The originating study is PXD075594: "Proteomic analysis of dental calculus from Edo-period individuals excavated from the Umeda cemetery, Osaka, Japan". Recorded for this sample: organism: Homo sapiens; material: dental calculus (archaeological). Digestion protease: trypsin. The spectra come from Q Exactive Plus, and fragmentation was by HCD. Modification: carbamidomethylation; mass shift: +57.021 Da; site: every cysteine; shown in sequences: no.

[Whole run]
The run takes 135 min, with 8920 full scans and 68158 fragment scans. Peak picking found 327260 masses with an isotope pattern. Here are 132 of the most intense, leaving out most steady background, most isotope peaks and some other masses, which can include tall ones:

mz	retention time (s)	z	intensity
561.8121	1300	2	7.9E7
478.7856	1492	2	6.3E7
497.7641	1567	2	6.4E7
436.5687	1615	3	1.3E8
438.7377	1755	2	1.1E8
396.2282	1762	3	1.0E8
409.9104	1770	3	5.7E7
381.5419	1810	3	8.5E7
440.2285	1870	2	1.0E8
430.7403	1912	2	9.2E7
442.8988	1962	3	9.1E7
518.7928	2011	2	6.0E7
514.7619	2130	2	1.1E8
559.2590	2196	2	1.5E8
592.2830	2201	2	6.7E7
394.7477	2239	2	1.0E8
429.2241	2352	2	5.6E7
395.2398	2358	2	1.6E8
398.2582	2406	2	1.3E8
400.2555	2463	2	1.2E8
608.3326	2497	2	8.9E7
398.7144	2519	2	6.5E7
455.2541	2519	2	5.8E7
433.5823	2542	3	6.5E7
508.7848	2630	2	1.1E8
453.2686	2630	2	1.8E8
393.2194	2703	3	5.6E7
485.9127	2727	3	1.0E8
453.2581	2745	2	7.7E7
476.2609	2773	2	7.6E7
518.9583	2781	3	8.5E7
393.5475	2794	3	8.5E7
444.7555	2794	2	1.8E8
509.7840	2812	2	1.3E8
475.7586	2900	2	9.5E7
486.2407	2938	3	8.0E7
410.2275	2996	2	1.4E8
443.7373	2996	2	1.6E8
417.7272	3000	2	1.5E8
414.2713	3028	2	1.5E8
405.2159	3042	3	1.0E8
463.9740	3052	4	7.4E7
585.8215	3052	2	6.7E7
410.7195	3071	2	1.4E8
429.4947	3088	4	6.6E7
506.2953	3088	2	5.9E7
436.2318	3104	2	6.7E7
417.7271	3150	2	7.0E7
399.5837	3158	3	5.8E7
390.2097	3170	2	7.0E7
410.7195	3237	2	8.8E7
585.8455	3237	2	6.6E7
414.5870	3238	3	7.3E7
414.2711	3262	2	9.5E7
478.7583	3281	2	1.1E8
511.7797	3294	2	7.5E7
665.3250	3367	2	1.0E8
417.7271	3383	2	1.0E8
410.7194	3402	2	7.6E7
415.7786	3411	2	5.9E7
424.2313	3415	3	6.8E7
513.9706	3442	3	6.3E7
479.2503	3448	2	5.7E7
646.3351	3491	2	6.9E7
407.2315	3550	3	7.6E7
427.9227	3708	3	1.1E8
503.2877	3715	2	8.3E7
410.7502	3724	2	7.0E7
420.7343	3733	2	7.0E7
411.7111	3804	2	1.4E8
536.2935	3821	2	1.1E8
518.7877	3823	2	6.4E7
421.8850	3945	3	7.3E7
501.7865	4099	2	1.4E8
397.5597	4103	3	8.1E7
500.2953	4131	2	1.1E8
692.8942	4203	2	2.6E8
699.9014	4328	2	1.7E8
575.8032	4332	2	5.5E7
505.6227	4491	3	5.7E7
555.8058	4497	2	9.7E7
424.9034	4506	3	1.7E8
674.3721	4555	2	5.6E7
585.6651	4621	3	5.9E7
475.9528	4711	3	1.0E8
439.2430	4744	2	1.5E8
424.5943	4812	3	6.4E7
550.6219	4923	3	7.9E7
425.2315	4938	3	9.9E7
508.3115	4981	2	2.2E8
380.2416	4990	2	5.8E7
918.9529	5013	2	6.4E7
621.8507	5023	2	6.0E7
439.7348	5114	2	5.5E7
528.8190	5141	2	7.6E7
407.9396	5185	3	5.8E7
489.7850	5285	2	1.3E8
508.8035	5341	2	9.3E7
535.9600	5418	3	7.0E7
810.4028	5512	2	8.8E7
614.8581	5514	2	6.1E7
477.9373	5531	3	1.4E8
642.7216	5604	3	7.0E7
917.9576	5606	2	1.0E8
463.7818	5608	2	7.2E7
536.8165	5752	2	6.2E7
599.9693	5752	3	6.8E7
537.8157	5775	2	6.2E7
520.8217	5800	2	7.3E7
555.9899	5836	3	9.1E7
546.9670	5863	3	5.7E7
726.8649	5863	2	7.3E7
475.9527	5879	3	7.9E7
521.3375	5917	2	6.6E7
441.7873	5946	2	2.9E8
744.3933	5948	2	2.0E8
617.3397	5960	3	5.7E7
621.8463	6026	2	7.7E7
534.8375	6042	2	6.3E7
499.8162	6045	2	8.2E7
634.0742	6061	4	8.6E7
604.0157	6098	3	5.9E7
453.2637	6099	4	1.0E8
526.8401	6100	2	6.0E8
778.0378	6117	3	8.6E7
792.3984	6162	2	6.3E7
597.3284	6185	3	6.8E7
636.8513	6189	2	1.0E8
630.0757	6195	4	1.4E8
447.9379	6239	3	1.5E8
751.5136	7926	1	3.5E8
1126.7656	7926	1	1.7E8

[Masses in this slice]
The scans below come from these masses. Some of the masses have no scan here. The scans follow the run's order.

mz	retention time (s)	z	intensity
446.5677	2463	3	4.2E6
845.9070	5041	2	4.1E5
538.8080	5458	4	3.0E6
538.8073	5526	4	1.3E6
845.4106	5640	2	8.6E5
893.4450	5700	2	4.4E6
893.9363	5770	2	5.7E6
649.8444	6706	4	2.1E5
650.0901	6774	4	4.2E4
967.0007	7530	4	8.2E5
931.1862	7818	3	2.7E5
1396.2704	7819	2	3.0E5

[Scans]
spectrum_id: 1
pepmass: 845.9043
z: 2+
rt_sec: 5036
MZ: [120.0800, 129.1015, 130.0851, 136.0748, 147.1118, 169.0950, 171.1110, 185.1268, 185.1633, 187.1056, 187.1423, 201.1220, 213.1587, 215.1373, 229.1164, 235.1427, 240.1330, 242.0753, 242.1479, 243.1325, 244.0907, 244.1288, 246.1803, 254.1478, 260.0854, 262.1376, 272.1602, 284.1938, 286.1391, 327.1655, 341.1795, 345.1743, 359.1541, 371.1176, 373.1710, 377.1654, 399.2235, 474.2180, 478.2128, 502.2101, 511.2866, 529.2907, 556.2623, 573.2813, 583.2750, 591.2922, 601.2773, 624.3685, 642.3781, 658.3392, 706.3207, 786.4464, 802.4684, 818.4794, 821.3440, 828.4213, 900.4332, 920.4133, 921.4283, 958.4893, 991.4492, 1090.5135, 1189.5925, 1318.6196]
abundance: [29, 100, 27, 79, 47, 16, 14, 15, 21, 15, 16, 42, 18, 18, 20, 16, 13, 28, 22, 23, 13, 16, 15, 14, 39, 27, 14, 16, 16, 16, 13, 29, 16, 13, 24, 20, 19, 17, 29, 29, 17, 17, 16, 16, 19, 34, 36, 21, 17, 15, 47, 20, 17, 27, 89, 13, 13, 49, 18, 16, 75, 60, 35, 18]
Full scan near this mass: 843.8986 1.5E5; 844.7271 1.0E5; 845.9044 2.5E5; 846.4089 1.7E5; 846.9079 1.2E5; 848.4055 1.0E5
Labelled peaks: 147.1118 -> y1 +K, 262.1376 -> y2 +N[+0.9840], 377.1654 -> y3 +D, 478.2128 -> y4 +T, 591.2922 -> y5 +L, 706.3207 -> y6 +D, 821.3440 -> y7 +N[+0.9840], 920.4133 -> y8 +V, 991.4492 -> y9 +A, 1090.5135 -> y10 +V, 1189.5925 -> y11 +V, 1318.6196 -> y12 +E, 260.0854 -> b3 +GSD, 373.1710 -> b4 +I, 502.2101 -> b5 +E, 601.2773 -> b6 +V, 129.1015 -> y1-H2O, 130.0851 -> y1-NH3, 244.1288 -> y2-H2O, 359.1541 -> y3-H2O, 573.2813 -> y5-H2O, 242.0753 -> b3-H2O, 583.2750 -> b6-H2O, 345.1743 -> a4, 474.2180 -> a5, 171.1110 -> internal VA, 187.1423 -> internal LT-CO, 201.1220 -> internal DI-CO, 215.1373 -> internal LT, 229.1164 -> internal DI, 243.1325 -> internal IE, 286.1391 -> internal AVN[+0.9840], 399.2235 -> internal EVVA
First choice: GSDIEVVAVN[+0.9840]DLTDN[+0.9840]K
Match confidence: very high, 99%

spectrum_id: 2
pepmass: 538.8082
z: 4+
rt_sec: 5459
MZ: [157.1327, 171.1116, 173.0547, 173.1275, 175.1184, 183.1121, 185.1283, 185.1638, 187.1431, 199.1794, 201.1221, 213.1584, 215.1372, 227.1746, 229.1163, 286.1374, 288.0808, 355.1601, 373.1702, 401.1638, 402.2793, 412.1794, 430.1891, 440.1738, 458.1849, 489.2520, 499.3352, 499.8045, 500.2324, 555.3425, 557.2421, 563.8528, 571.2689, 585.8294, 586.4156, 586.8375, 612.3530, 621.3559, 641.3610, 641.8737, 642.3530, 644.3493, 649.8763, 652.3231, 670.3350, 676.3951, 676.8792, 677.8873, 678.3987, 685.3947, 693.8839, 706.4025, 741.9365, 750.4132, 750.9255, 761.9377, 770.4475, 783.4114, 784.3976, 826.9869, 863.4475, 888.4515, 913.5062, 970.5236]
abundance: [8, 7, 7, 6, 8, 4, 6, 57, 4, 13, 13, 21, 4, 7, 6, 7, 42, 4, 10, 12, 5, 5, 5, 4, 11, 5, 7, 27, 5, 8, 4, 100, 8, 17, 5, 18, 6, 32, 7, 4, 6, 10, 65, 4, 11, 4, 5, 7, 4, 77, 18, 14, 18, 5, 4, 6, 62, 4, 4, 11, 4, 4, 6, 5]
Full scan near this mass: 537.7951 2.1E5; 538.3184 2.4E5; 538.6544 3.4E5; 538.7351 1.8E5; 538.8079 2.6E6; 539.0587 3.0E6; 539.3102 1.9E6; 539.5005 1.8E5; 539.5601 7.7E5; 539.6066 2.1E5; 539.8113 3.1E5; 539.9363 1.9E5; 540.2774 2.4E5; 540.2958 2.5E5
Labelled peaks: 402.2793 -> y3 +VRK, 499.3352 -> y9²⁺, 563.8528 -> y10²⁺ +E, 649.8763 -> y12²⁺ +GD, 685.3947 -> y13²⁺ +A, 741.9365 -> y14²⁺ +L, 770.4475 -> y15²⁺ +G, 826.9869 -> y16²⁺ +L, 970.5236 -> y19²⁺ +DGD, 213.1584 -> b2 +VL, 500.2324 -> b5 +DGD, 670.3350 -> b7 +LG, 555.3425 -> y10-NH3²⁺, 641.3610 -> y12-NH3²⁺, 676.3951 -> y13-H2O²⁺, 676.8792 -> y13-NH3²⁺, 761.9377 -> y15-NH3²⁺, 652.3231 -> b7-H2O, 185.1638 -> a2, 157.1327 -> internal LA-CO, 171.1116 -> internal LG, 173.0547 -> internal DG, 185.1283 -> internal LA, 201.1221 -> internal LD-CO, 229.1163 -> internal LD, 286.1374 -> internal LDG, 288.0808 -> internal DGD, 401.1638 -> internal LDGD
First choice: VLDGDLGLAGDERVGVAIVRK
Match confidence: high, 90%

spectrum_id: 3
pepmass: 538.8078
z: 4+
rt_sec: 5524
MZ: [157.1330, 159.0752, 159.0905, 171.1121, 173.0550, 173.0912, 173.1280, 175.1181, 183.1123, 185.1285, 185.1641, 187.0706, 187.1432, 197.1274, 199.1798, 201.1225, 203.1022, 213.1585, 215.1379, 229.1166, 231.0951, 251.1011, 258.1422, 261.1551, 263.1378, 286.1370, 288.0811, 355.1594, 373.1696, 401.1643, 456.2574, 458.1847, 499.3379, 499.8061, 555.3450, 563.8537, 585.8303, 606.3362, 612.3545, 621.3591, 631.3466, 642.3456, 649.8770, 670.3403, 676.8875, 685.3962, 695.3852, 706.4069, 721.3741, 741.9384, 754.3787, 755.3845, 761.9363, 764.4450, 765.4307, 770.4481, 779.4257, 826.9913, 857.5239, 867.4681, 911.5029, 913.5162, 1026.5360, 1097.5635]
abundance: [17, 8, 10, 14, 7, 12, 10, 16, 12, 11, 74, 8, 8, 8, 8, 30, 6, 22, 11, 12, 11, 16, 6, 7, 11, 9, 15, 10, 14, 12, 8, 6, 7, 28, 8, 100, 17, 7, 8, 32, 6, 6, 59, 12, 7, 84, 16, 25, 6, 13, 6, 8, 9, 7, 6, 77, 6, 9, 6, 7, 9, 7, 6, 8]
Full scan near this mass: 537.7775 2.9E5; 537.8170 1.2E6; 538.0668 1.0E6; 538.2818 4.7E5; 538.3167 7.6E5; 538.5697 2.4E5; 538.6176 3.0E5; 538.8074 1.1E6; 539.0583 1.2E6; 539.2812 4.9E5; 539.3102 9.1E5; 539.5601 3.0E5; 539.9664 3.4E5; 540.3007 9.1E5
Same precursor as scan 2. The peaks in common include scan 2's b7, y9²⁺, y10²⁺, y12²⁺, y13²⁺, y14²⁺, y15²⁺ and y16²⁺.
Labelled peaks: 499.3379 -> y9²⁺, 563.8537 -> y10²⁺ +E, 649.8770 -> y12²⁺ +GD, 685.3962 -> y13²⁺ +A, 741.9384 -> y14²⁺ +L, 770.4481 -> y15²⁺ +G, 826.9913 -> y16²⁺ +L, 213.1585 -> b2 +VL, 670.3403 -> b7, 555.3450 -> y10-NH3²⁺, 676.8875 -> y13-NH3²⁺, 761.9363 -> y15-NH3²⁺, 185.1641 -> a2, 642.3456 -> a7, 157.1330 -> internal LA-CO, 171.1121 -> internal LG, 173.0550 -> internal DG, 185.1285 -> internal LA, 201.1225 -> internal LD-CO, 229.1166 -> internal LD, 286.1370 -> internal LDG, 288.0811 -> internal DGD, 401.1643 -> internal LDGD
First choice: VLDGDLGLAGDERVGVAIVRK
Match confidence: high, 90%

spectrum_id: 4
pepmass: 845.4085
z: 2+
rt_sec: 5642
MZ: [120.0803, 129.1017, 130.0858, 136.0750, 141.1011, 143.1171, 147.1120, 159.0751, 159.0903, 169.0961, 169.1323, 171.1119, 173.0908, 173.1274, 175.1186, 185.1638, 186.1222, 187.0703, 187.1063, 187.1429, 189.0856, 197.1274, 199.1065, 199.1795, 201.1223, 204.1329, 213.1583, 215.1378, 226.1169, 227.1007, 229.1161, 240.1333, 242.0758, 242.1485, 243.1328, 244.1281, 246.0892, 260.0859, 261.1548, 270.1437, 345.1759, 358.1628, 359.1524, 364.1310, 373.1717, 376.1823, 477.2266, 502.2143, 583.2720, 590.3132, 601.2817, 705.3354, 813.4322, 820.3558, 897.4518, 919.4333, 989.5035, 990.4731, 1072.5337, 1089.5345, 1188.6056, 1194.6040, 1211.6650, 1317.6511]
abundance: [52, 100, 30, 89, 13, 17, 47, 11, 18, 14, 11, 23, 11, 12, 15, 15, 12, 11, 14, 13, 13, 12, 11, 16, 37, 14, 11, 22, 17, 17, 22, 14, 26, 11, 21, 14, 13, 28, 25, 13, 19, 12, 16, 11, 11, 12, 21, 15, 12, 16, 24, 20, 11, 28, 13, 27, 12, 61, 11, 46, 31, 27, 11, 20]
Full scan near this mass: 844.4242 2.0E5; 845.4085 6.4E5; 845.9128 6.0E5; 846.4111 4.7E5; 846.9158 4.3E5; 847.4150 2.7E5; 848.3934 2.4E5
Compared with scan 1, this peptide measures about 0.99 Da lighter. Recurring here: that scan's b3, b4, b5, b6 and y1. Moved by the same mass: scan 1's y3 to 376.1823, y4 to 477.2266, y5 to 590.3132, y6 to 705.3354, y7 to 820.3558.
Labelled peaks: 147.1120 -> y1 +K, 261.1548 -> y2 +N, 376.1823 -> y3 +D, 477.2266 -> y4 +T, 590.3132 -> y5 +L, 705.3354 -> y6 +D, 820.3558 -> y7 +N[+0.9840], 919.4333 -> y8 +V, 990.4731 -> y9 +A, 1089.5345 -> y10 +V, 1188.6056 -> y11 +V, 1317.6511 -> y12 +E, 260.0859 -> b3 +GSD, 373.1717 -> b4 +I, 502.2143 -> b5 +E, 601.2817 -> b6 +V, 129.1017 -> y1-H2O, 130.0858 -> y1-NH3, 244.1281 -> y2-NH3, 359.1524 -> y3-NH3, 242.0758 -> b3-H2O, 583.2720 -> b6-H2O, 345.1759 -> a4
First choice: GSDIEVVAVN[+0.9840]DLTDNK
Match confidence: very high, 99%

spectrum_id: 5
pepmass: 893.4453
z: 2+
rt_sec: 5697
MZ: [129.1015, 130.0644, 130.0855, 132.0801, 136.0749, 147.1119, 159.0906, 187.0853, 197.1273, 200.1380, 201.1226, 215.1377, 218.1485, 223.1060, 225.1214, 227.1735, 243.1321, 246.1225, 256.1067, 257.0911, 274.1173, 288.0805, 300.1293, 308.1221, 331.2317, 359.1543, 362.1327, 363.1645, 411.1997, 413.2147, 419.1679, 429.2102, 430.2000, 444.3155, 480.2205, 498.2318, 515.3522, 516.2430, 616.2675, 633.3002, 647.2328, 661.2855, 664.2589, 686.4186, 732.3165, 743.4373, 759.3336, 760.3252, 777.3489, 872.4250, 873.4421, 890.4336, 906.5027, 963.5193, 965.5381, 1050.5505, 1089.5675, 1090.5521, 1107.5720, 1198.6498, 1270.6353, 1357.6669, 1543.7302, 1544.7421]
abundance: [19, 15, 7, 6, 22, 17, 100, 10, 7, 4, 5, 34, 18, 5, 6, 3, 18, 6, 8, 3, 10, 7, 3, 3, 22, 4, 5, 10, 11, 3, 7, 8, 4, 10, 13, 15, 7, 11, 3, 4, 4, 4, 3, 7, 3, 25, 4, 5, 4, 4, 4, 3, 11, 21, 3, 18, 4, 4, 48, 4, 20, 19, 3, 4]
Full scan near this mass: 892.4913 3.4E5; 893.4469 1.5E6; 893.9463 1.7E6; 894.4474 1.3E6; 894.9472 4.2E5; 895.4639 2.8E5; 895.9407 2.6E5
Labelled peaks: 147.1119 -> y1 +K, 218.1485 -> y2 +A, 331.2317 -> y3 +L, 444.3155 -> y4 +I, 515.3522 -> y5 +A, 686.4186 -> y7 +GN, 743.4373 -> y8 +G, 906.5027 -> y9 +Y, 963.5193 -> y10 +G, 1050.5505 -> y11 +S, 1107.5720 -> y12 +G, 1270.6353 -> y13 +Y, 1357.6669 -> y14 +S, 243.1321 -> b2 +EI, 429.2102 -> b3 +W, 516.2430 -> b4 +S, 129.1015 -> y1-H2O, 130.0855 -> y1-NH3, 200.1380 -> y2-H2O, 201.1226 -> y2-NH3, 1089.5675 -> y12-H2O, 1090.5521 -> y12-NH3, 225.1214 -> b2-H2O, 411.1997 -> b3-H2O, 498.2318 -> b4-H2O, 215.1377 -> a2, 227.1735 -> internal IL, 246.1225 -> internal WS-CO, 256.1067 -> internal WS-H2O, 274.1173 -> internal WS, 300.1293 -> internal GGNA, 308.1221 -> internal SYG, 136.0749 -> Imm-Y, 159.0906 -> Imm-W
First choice: EIWSYGSGYGGNAILAK
Match confidence: very high, 99%

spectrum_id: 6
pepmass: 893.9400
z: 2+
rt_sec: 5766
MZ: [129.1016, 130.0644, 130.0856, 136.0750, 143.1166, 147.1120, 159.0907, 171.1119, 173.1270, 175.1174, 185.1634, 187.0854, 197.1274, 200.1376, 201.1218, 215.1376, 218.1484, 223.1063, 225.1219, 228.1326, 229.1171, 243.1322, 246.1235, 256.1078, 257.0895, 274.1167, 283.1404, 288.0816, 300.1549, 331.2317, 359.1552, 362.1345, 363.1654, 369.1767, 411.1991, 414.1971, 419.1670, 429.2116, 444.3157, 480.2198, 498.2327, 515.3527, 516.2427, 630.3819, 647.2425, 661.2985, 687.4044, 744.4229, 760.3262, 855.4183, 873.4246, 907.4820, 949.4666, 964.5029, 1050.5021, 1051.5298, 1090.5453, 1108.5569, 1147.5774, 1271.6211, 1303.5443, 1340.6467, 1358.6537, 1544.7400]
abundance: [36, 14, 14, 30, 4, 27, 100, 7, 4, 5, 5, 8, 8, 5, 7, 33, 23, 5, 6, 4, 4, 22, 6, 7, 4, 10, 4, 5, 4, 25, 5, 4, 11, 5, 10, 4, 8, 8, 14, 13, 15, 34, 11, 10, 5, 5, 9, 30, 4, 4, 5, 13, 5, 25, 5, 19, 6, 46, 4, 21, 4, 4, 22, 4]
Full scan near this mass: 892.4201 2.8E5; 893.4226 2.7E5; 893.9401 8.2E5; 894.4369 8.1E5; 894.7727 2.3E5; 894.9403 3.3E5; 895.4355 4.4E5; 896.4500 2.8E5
Compared with scan 5, the neutral mass is about 0.99 Da heavier. Shared peaks include scan 5's b2, b3, b4, y1, y2, y3, y4 and y5. Moved by the same mass: scan 5's y7 to 687.4044, y8 to 744.4229, y9 to 907.4820, y10 to 964.5029, y11 to 1051.5298.
Labelled peaks: 147.1120 -> y1 +K, 218.1484 -> y2 +A, 331.2317 -> y3 +L, 444.3157 -> y4 +I, 515.3527 -> y5 +A, 630.3819 -> y6 +N[+0.9840], 687.4044 -> y7 +G, 744.4229 -> y8 +G, 907.4820 -> y9 +Y, 964.5029 -> y10 +G, 1051.5298 -> y11 +S, 1108.5569 -> y12 +G, 1271.6211 -> y13 +Y, 1358.6537 -> y14 +S, 1544.7400 -> y15 +W, 243.1322 -> b2 +EI, 429.2116 -> b3 +W, 516.2427 -> b4 +S, 129.1016 -> y1-H2O, 130.0856 -> y1-NH3, 200.1376 -> y2-H2O, 201.1218 -> y2-NH3, 1090.5453 -> y12-H2O, 1340.6467 -> y14-H2O, 225.1219 -> b2-H2O, 411.1991 -> b3-H2O, 498.2327 -> b4-H2O, 661.2985 -> b5-H2O, 215.1376 -> a2, 246.1235 -> internal WS-CO, 256.1078 -> internal WS-H2O, 274.1167 -> internal WS, 300.1549 -> internal N[+0.9840]AI, 136.0750 -> Imm-Y, 159.0907 -> Imm-W
First choice: EIWSYGSGYGGN[+0.9840]AILAK
Match confidence: very high, 99%

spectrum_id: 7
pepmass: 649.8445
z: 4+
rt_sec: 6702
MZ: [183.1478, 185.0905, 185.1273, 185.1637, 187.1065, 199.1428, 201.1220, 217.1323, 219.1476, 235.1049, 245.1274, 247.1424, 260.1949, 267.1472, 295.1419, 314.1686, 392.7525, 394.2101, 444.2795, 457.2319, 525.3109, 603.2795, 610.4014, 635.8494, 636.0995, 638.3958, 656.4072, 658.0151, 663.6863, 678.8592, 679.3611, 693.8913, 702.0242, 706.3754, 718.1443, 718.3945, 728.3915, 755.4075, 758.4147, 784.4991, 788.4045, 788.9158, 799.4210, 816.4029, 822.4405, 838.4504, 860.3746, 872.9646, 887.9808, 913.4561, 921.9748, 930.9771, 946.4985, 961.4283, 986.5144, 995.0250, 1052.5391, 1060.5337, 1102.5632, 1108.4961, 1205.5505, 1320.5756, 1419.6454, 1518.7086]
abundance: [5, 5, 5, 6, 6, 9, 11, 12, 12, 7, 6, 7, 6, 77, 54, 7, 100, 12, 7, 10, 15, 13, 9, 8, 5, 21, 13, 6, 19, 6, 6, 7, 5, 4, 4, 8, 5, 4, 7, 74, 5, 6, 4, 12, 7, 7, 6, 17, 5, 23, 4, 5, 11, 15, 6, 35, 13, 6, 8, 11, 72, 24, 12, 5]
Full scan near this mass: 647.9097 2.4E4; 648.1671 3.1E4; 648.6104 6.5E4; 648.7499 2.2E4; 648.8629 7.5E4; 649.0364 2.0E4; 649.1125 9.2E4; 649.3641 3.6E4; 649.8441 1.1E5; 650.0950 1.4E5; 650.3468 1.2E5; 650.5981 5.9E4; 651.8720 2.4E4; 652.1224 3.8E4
Labelled peaks: 260.1949 -> y2 +LK, 784.4991 -> y7, 392.7525 -> y7²⁺, 693.8913 -> y12²⁺, 758.4147 -> y13²⁺ +E, 822.4405 -> y14²⁺ +Q, 872.9646 -> y15²⁺ +T, 946.4985 -> y16²⁺ +F, 995.0250 -> y17²⁺ +P, 663.6863 -> y17³⁺, 1052.5391 -> y18²⁺ +D, 702.0242 -> y18³⁺, 295.1419 -> b2 +FF, 394.2101 -> b3 +V, 986.5144 -> y17-NH3²⁺, 267.1472 -> a2, 185.1273 -> internal AL, 199.1428 -> internal VV, 201.1220 -> internal TV, 217.1323 -> internal PF-CO, 219.1476 -> internal FV-CO, 235.1049 -> internal FS, 245.1274 -> internal PF, 247.1424 -> internal FV, 314.1686 -> internal VVD, 525.3109 -> internal PRTVA, 638.3958 -> internal PRTVAL
First choice: FFVVDPFTQEPFSRDPRTVALK
Match confidence: very high, 99%

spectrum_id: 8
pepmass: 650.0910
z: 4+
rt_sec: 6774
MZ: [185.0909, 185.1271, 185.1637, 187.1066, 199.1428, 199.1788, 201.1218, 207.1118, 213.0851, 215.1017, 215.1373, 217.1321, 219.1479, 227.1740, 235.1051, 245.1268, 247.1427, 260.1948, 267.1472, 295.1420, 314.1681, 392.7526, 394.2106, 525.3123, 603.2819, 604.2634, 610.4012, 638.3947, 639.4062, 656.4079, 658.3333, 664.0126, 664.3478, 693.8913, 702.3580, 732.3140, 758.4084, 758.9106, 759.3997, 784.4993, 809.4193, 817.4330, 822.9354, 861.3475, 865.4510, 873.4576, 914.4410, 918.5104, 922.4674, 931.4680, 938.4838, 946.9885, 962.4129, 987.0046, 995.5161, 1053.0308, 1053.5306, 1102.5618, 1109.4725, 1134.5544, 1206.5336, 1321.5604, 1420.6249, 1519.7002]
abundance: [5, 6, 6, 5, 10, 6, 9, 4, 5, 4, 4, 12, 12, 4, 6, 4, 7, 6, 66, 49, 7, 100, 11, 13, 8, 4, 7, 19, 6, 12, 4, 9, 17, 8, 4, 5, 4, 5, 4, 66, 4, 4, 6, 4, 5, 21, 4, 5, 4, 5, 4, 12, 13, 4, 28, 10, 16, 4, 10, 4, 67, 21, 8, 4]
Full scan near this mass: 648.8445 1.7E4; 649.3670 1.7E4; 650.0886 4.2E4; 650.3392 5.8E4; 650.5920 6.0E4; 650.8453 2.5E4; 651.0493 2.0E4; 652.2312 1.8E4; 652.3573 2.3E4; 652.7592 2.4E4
Relative to scan 7, this peptide measures about 0.99 Da heavier. Shared peaks include scan 7's b2, b3, y2, y7, y7²⁺, y12²⁺ and y13²⁺. Moved by the same mass, divided by the ion's charge: scan 7's y14²⁺ to 822.9354, y15²⁺ to 873.4576, y16²⁺ to 946.9885, y17²⁺ to 995.5161, y17³⁺ to 664.0126.
Labelled peaks: 260.1948 -> y2 +LK, 784.4993 -> y7, 392.7526 -> y7²⁺, 693.8913 -> y12²⁺, 758.4084 -> y13²⁺ +E, 822.9354 -> y14²⁺ +Q[+0.9840], 873.4576 -> y15²⁺ +T, 946.9885 -> y16²⁺ +F, 995.5161 -> y17²⁺ +P, 664.0126 -> y17³⁺, 1053.0308 -> y18²⁺ +D, 702.3580 -> y18³⁺, 1102.5618 -> y19²⁺ +V, 295.1420 -> b2 +FF, 394.2106 -> b3 +V, 938.4838 -> y16-NH3²⁺, 987.0046 -> y17-NH3²⁺, 267.1472 -> a2, 185.0909 -> internal DP-CO, 185.1271 -> internal AL, 187.1066 -> internal VD-CO, 199.1428 -> internal VV, 201.1218 -> internal TV, 207.1118 -> internal FS-CO, 213.0851 -> internal DP, 215.1017 -> internal VD, 217.1321 -> internal PF-CO, 219.1479 -> internal FV-CO, 235.1051 -> internal FS, 245.1268 -> internal PF, 247.1427 -> internal FV, 314.1681 -> internal VVD, 525.3123 -> internal PRTVA, 603.2819 -> internal PFSRD, 638.3947 -> internal PRTVAL, 664.3478 -> y17³⁺ isotope, 758.9106 -> y13²⁺ isotope, 1053.5306 -> y18²⁺ isotope
First choice: FFVVDPFTQ[+0.9840]EPFSRDPRTVALK
Match confidence: very high, 98%

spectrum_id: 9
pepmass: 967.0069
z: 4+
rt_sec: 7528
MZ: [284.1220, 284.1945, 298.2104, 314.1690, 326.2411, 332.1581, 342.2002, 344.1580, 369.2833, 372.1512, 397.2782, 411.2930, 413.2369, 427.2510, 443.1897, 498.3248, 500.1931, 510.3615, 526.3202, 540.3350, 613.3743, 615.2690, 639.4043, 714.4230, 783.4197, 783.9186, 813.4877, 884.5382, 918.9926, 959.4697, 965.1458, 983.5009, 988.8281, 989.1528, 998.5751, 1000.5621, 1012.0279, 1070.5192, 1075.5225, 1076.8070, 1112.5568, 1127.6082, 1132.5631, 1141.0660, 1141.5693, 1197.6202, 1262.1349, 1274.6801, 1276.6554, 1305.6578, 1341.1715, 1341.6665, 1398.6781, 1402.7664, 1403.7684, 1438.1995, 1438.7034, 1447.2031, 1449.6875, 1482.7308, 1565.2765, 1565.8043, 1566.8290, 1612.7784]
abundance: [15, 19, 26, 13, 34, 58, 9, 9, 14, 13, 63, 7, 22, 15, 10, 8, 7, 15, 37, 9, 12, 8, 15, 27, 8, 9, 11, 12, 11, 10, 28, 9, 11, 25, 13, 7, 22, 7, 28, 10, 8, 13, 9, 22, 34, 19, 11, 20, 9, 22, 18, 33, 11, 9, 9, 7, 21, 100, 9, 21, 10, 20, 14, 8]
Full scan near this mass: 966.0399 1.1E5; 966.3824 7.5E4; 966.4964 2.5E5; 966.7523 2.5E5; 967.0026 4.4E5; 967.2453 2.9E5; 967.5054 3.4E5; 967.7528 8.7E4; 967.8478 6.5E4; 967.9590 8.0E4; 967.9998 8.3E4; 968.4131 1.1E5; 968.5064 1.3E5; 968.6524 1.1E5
Labelled peaks: 613.3743 -> y6, 714.4230 -> y7 +T, 813.4877 -> y8 +V, 884.5382 -> y9 +A, 998.5751 -> y10 +N, 1127.6082 -> y11 +E, 1274.6801 -> y12 +F, 1402.7664 -> y13 +K, 783.4197 -> y14²⁺ +Y, 918.9926 -> y17²⁺ +SAI, 1012.0279 -> y19²⁺ +GE, 1141.0660 -> y21²⁺ +EE, 1197.6202 -> y22²⁺ +L, 1262.1349 -> y23²⁺ +E, 1305.6578 -> y24²⁺ +S, 1341.1715 -> y25²⁺ +A, 1398.6781 -> y26²⁺ +D, 1447.2031 -> y27²⁺ +P, 965.1458 -> y27³⁺, 1482.7308 -> y28²⁺ +A, 988.8281 -> y28³⁺, 1612.7784 -> y30²⁺ +PY, 1075.5225 -> y30³⁺, 326.2411 -> b3 +VII, 397.2782 -> b4 +A, 510.3615 -> b5 +L, 639.4043 -> b6 +E, 1132.5631 -> y21-NH3²⁺, 1438.1995 -> y27-H2O²⁺, 1438.7034 -> y27-NH3²⁺, 369.2833 -> a4, 284.1220 -> internal APD, 298.2104 -> internal IIA, 314.1690 -> internal ALE, 332.1581 -> internal PYA, 411.2930 -> internal IIAL, 427.2510 -> internal IALE, 500.1931 -> internal PDASE, 615.2690 -> internal PYAPDA, 783.9186 -> y14²⁺ isotope, 1141.5693 -> y21²⁺ isotope, 1341.6665 -> y25²⁺ isotope, 1403.7684 -> y13 isotope
First choice: VIIALEPYAPDASELEEGESAIYKFENAVTGGRVPK selected as M+2
Match confidence: high, 90%

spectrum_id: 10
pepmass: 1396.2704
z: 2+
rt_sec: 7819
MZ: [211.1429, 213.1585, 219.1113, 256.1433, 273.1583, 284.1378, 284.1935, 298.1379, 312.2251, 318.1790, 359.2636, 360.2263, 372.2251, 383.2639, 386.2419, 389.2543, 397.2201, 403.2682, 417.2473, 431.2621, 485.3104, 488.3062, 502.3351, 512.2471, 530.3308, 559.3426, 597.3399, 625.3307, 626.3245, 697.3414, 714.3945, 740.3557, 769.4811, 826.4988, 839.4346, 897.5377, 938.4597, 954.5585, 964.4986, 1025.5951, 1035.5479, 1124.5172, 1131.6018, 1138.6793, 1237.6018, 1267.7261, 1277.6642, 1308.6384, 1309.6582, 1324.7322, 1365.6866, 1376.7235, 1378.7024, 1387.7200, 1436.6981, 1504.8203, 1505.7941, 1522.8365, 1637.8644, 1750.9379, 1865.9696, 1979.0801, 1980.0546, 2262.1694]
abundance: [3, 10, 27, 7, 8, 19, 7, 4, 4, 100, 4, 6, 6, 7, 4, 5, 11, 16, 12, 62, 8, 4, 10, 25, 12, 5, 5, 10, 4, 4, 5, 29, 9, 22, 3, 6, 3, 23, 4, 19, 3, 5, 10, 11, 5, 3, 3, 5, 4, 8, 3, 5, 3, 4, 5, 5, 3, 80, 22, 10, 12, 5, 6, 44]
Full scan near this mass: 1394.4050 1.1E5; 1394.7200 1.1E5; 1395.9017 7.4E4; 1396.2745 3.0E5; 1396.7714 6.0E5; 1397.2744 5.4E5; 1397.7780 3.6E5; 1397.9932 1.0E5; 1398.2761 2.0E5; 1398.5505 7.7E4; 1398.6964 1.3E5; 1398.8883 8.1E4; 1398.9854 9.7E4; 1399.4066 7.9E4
Labelled peaks: 359.2636 -> y3 +LVK, 488.3062 -> y4 +E, 559.3426 -> y5 +A, 769.4811 -> y7 +PI, 826.4988 -> y8 +G, 897.5377 -> y9 +A, 954.5585 -> y10 +G, 1025.5951 -> y11 +A, 1138.6793 -> y12 +I, 1267.7261 -> y13 +E, 1324.7322 -> y14 +G, 1522.8365 -> y16 +PT, 1637.8644 -> y17 +D, 1750.9379 -> y18 +I, 1865.9696 -> y19 +D, 1979.0801 -> y20 +L, 2262.1694 -> y22 +PW, 1131.6018 -> y22²⁺, 219.1113 -> b2 +AF, 318.1790 -> b3 +V, 431.2621 -> b4 +L, 530.3308 -> b5 +V, 1504.8203 -> y16-H2O, 1505.7941 -> y16-NH3, 403.2682 -> a4, 502.3351 -> a5, 211.1429 -> internal PI, 213.1585 -> internal VL, 256.1433 -> internal PW-CO, 284.1378 -> internal PW, 312.2251 -> internal VLV, 360.2263 -> internal FVL, 397.2201 -> internal PWL, 512.2471 -> internal PWLD, 625.3307 -> internal PWLDI, 740.3557 -> internal PWLDID
First choice: AFVLVPWLDIDPTGEIAGAGPIAELVK
Match confidence: very high, 99%

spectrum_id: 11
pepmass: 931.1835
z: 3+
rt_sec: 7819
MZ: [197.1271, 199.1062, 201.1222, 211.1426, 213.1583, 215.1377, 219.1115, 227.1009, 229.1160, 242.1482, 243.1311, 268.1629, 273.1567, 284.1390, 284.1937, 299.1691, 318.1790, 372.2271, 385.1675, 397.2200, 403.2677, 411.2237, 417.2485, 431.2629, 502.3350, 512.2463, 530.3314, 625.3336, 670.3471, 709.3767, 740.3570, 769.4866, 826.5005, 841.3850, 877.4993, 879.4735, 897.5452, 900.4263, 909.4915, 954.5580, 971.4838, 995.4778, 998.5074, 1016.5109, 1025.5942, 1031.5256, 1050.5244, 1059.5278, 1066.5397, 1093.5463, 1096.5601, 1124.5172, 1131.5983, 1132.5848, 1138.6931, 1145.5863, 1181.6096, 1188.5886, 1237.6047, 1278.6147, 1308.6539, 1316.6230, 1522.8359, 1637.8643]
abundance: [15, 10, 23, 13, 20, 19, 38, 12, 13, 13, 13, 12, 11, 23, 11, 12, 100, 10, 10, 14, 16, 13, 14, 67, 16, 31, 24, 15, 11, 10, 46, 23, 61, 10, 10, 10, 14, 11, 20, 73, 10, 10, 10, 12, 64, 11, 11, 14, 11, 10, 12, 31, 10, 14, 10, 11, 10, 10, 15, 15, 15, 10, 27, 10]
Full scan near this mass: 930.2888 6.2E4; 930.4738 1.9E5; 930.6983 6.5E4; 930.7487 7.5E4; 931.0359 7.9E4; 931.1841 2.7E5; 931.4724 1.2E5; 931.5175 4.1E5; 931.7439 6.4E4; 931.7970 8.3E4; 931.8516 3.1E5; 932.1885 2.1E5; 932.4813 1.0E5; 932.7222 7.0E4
Same neutral mass as scan 10, at another charge and at about the same time. Shared peaks include scan 10's b4, b5, y8, y10, y11, y16, y17 and y22²⁺.
Labelled peaks: 826.5005 -> y8, 954.5580 -> y10 +GA, 1025.5942 -> y11 +A, 1522.8359 -> y16, 1637.8643 -> y17 +D, 1131.5983 -> y22²⁺, 219.1115 -> b2 +AF, 318.1790 -> b3 +V, 431.2629 -> b4 +L, 530.3314 -> b5 +V, 403.2677 -> a4, 502.3350 -> a5, 197.1271 -> internal VP, 199.1062 -> internal PT, 201.1222 -> internal LD-CO, 211.1426 -> internal PI, 213.1583 -> internal VL, 215.1377 -> internal EI-CO, 229.1160 -> internal LD, 242.1482 -> internal IAG, 243.1311 -> internal EI, 268.1629 -> internal GPI, 284.1390 -> internal PW, 385.1675 -> internal PTGE, 397.2200 -> internal PWL, 411.2237 -> internal PIAE, 512.2463 -> internal PWLD, 625.3336 -> internal PWLDI, 740.3570 -> internal PWLDID
First choice: AFVLVPWLDIDPTGEIAGAGPIAELVK
Match confidence: high, 90%

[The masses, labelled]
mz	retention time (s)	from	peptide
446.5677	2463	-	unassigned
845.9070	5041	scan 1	GSDIEVVAVN[+0.9840]DLTDN[+0.9840]K
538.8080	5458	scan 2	VLDGDLGLAGDERVGVAIVRK
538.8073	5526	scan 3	VLDGDLGLAGDERVGVAIVRK
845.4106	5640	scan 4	GSDIEVVAVN[+0.9840]DLTDNK
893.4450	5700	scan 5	EIWSYGSGYGGNAILAK
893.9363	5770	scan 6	EIWSYGSGYGGN[+0.9840]AILAK
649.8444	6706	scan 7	FFVVDPFTQEPFSRDPRTVALK
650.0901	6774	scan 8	FFVVDPFTQ[+0.9840]EPFSRDPRTVALK
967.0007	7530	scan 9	VIIALEPYAPDASELEEGESAIYKFENAVTGGRVPK selected as M+2
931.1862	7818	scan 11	AFVLVPWLDIDPTGEIAGAGPIAELVK
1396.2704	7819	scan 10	AFVLVPWLDIDPTGEIAGAGPIAELVK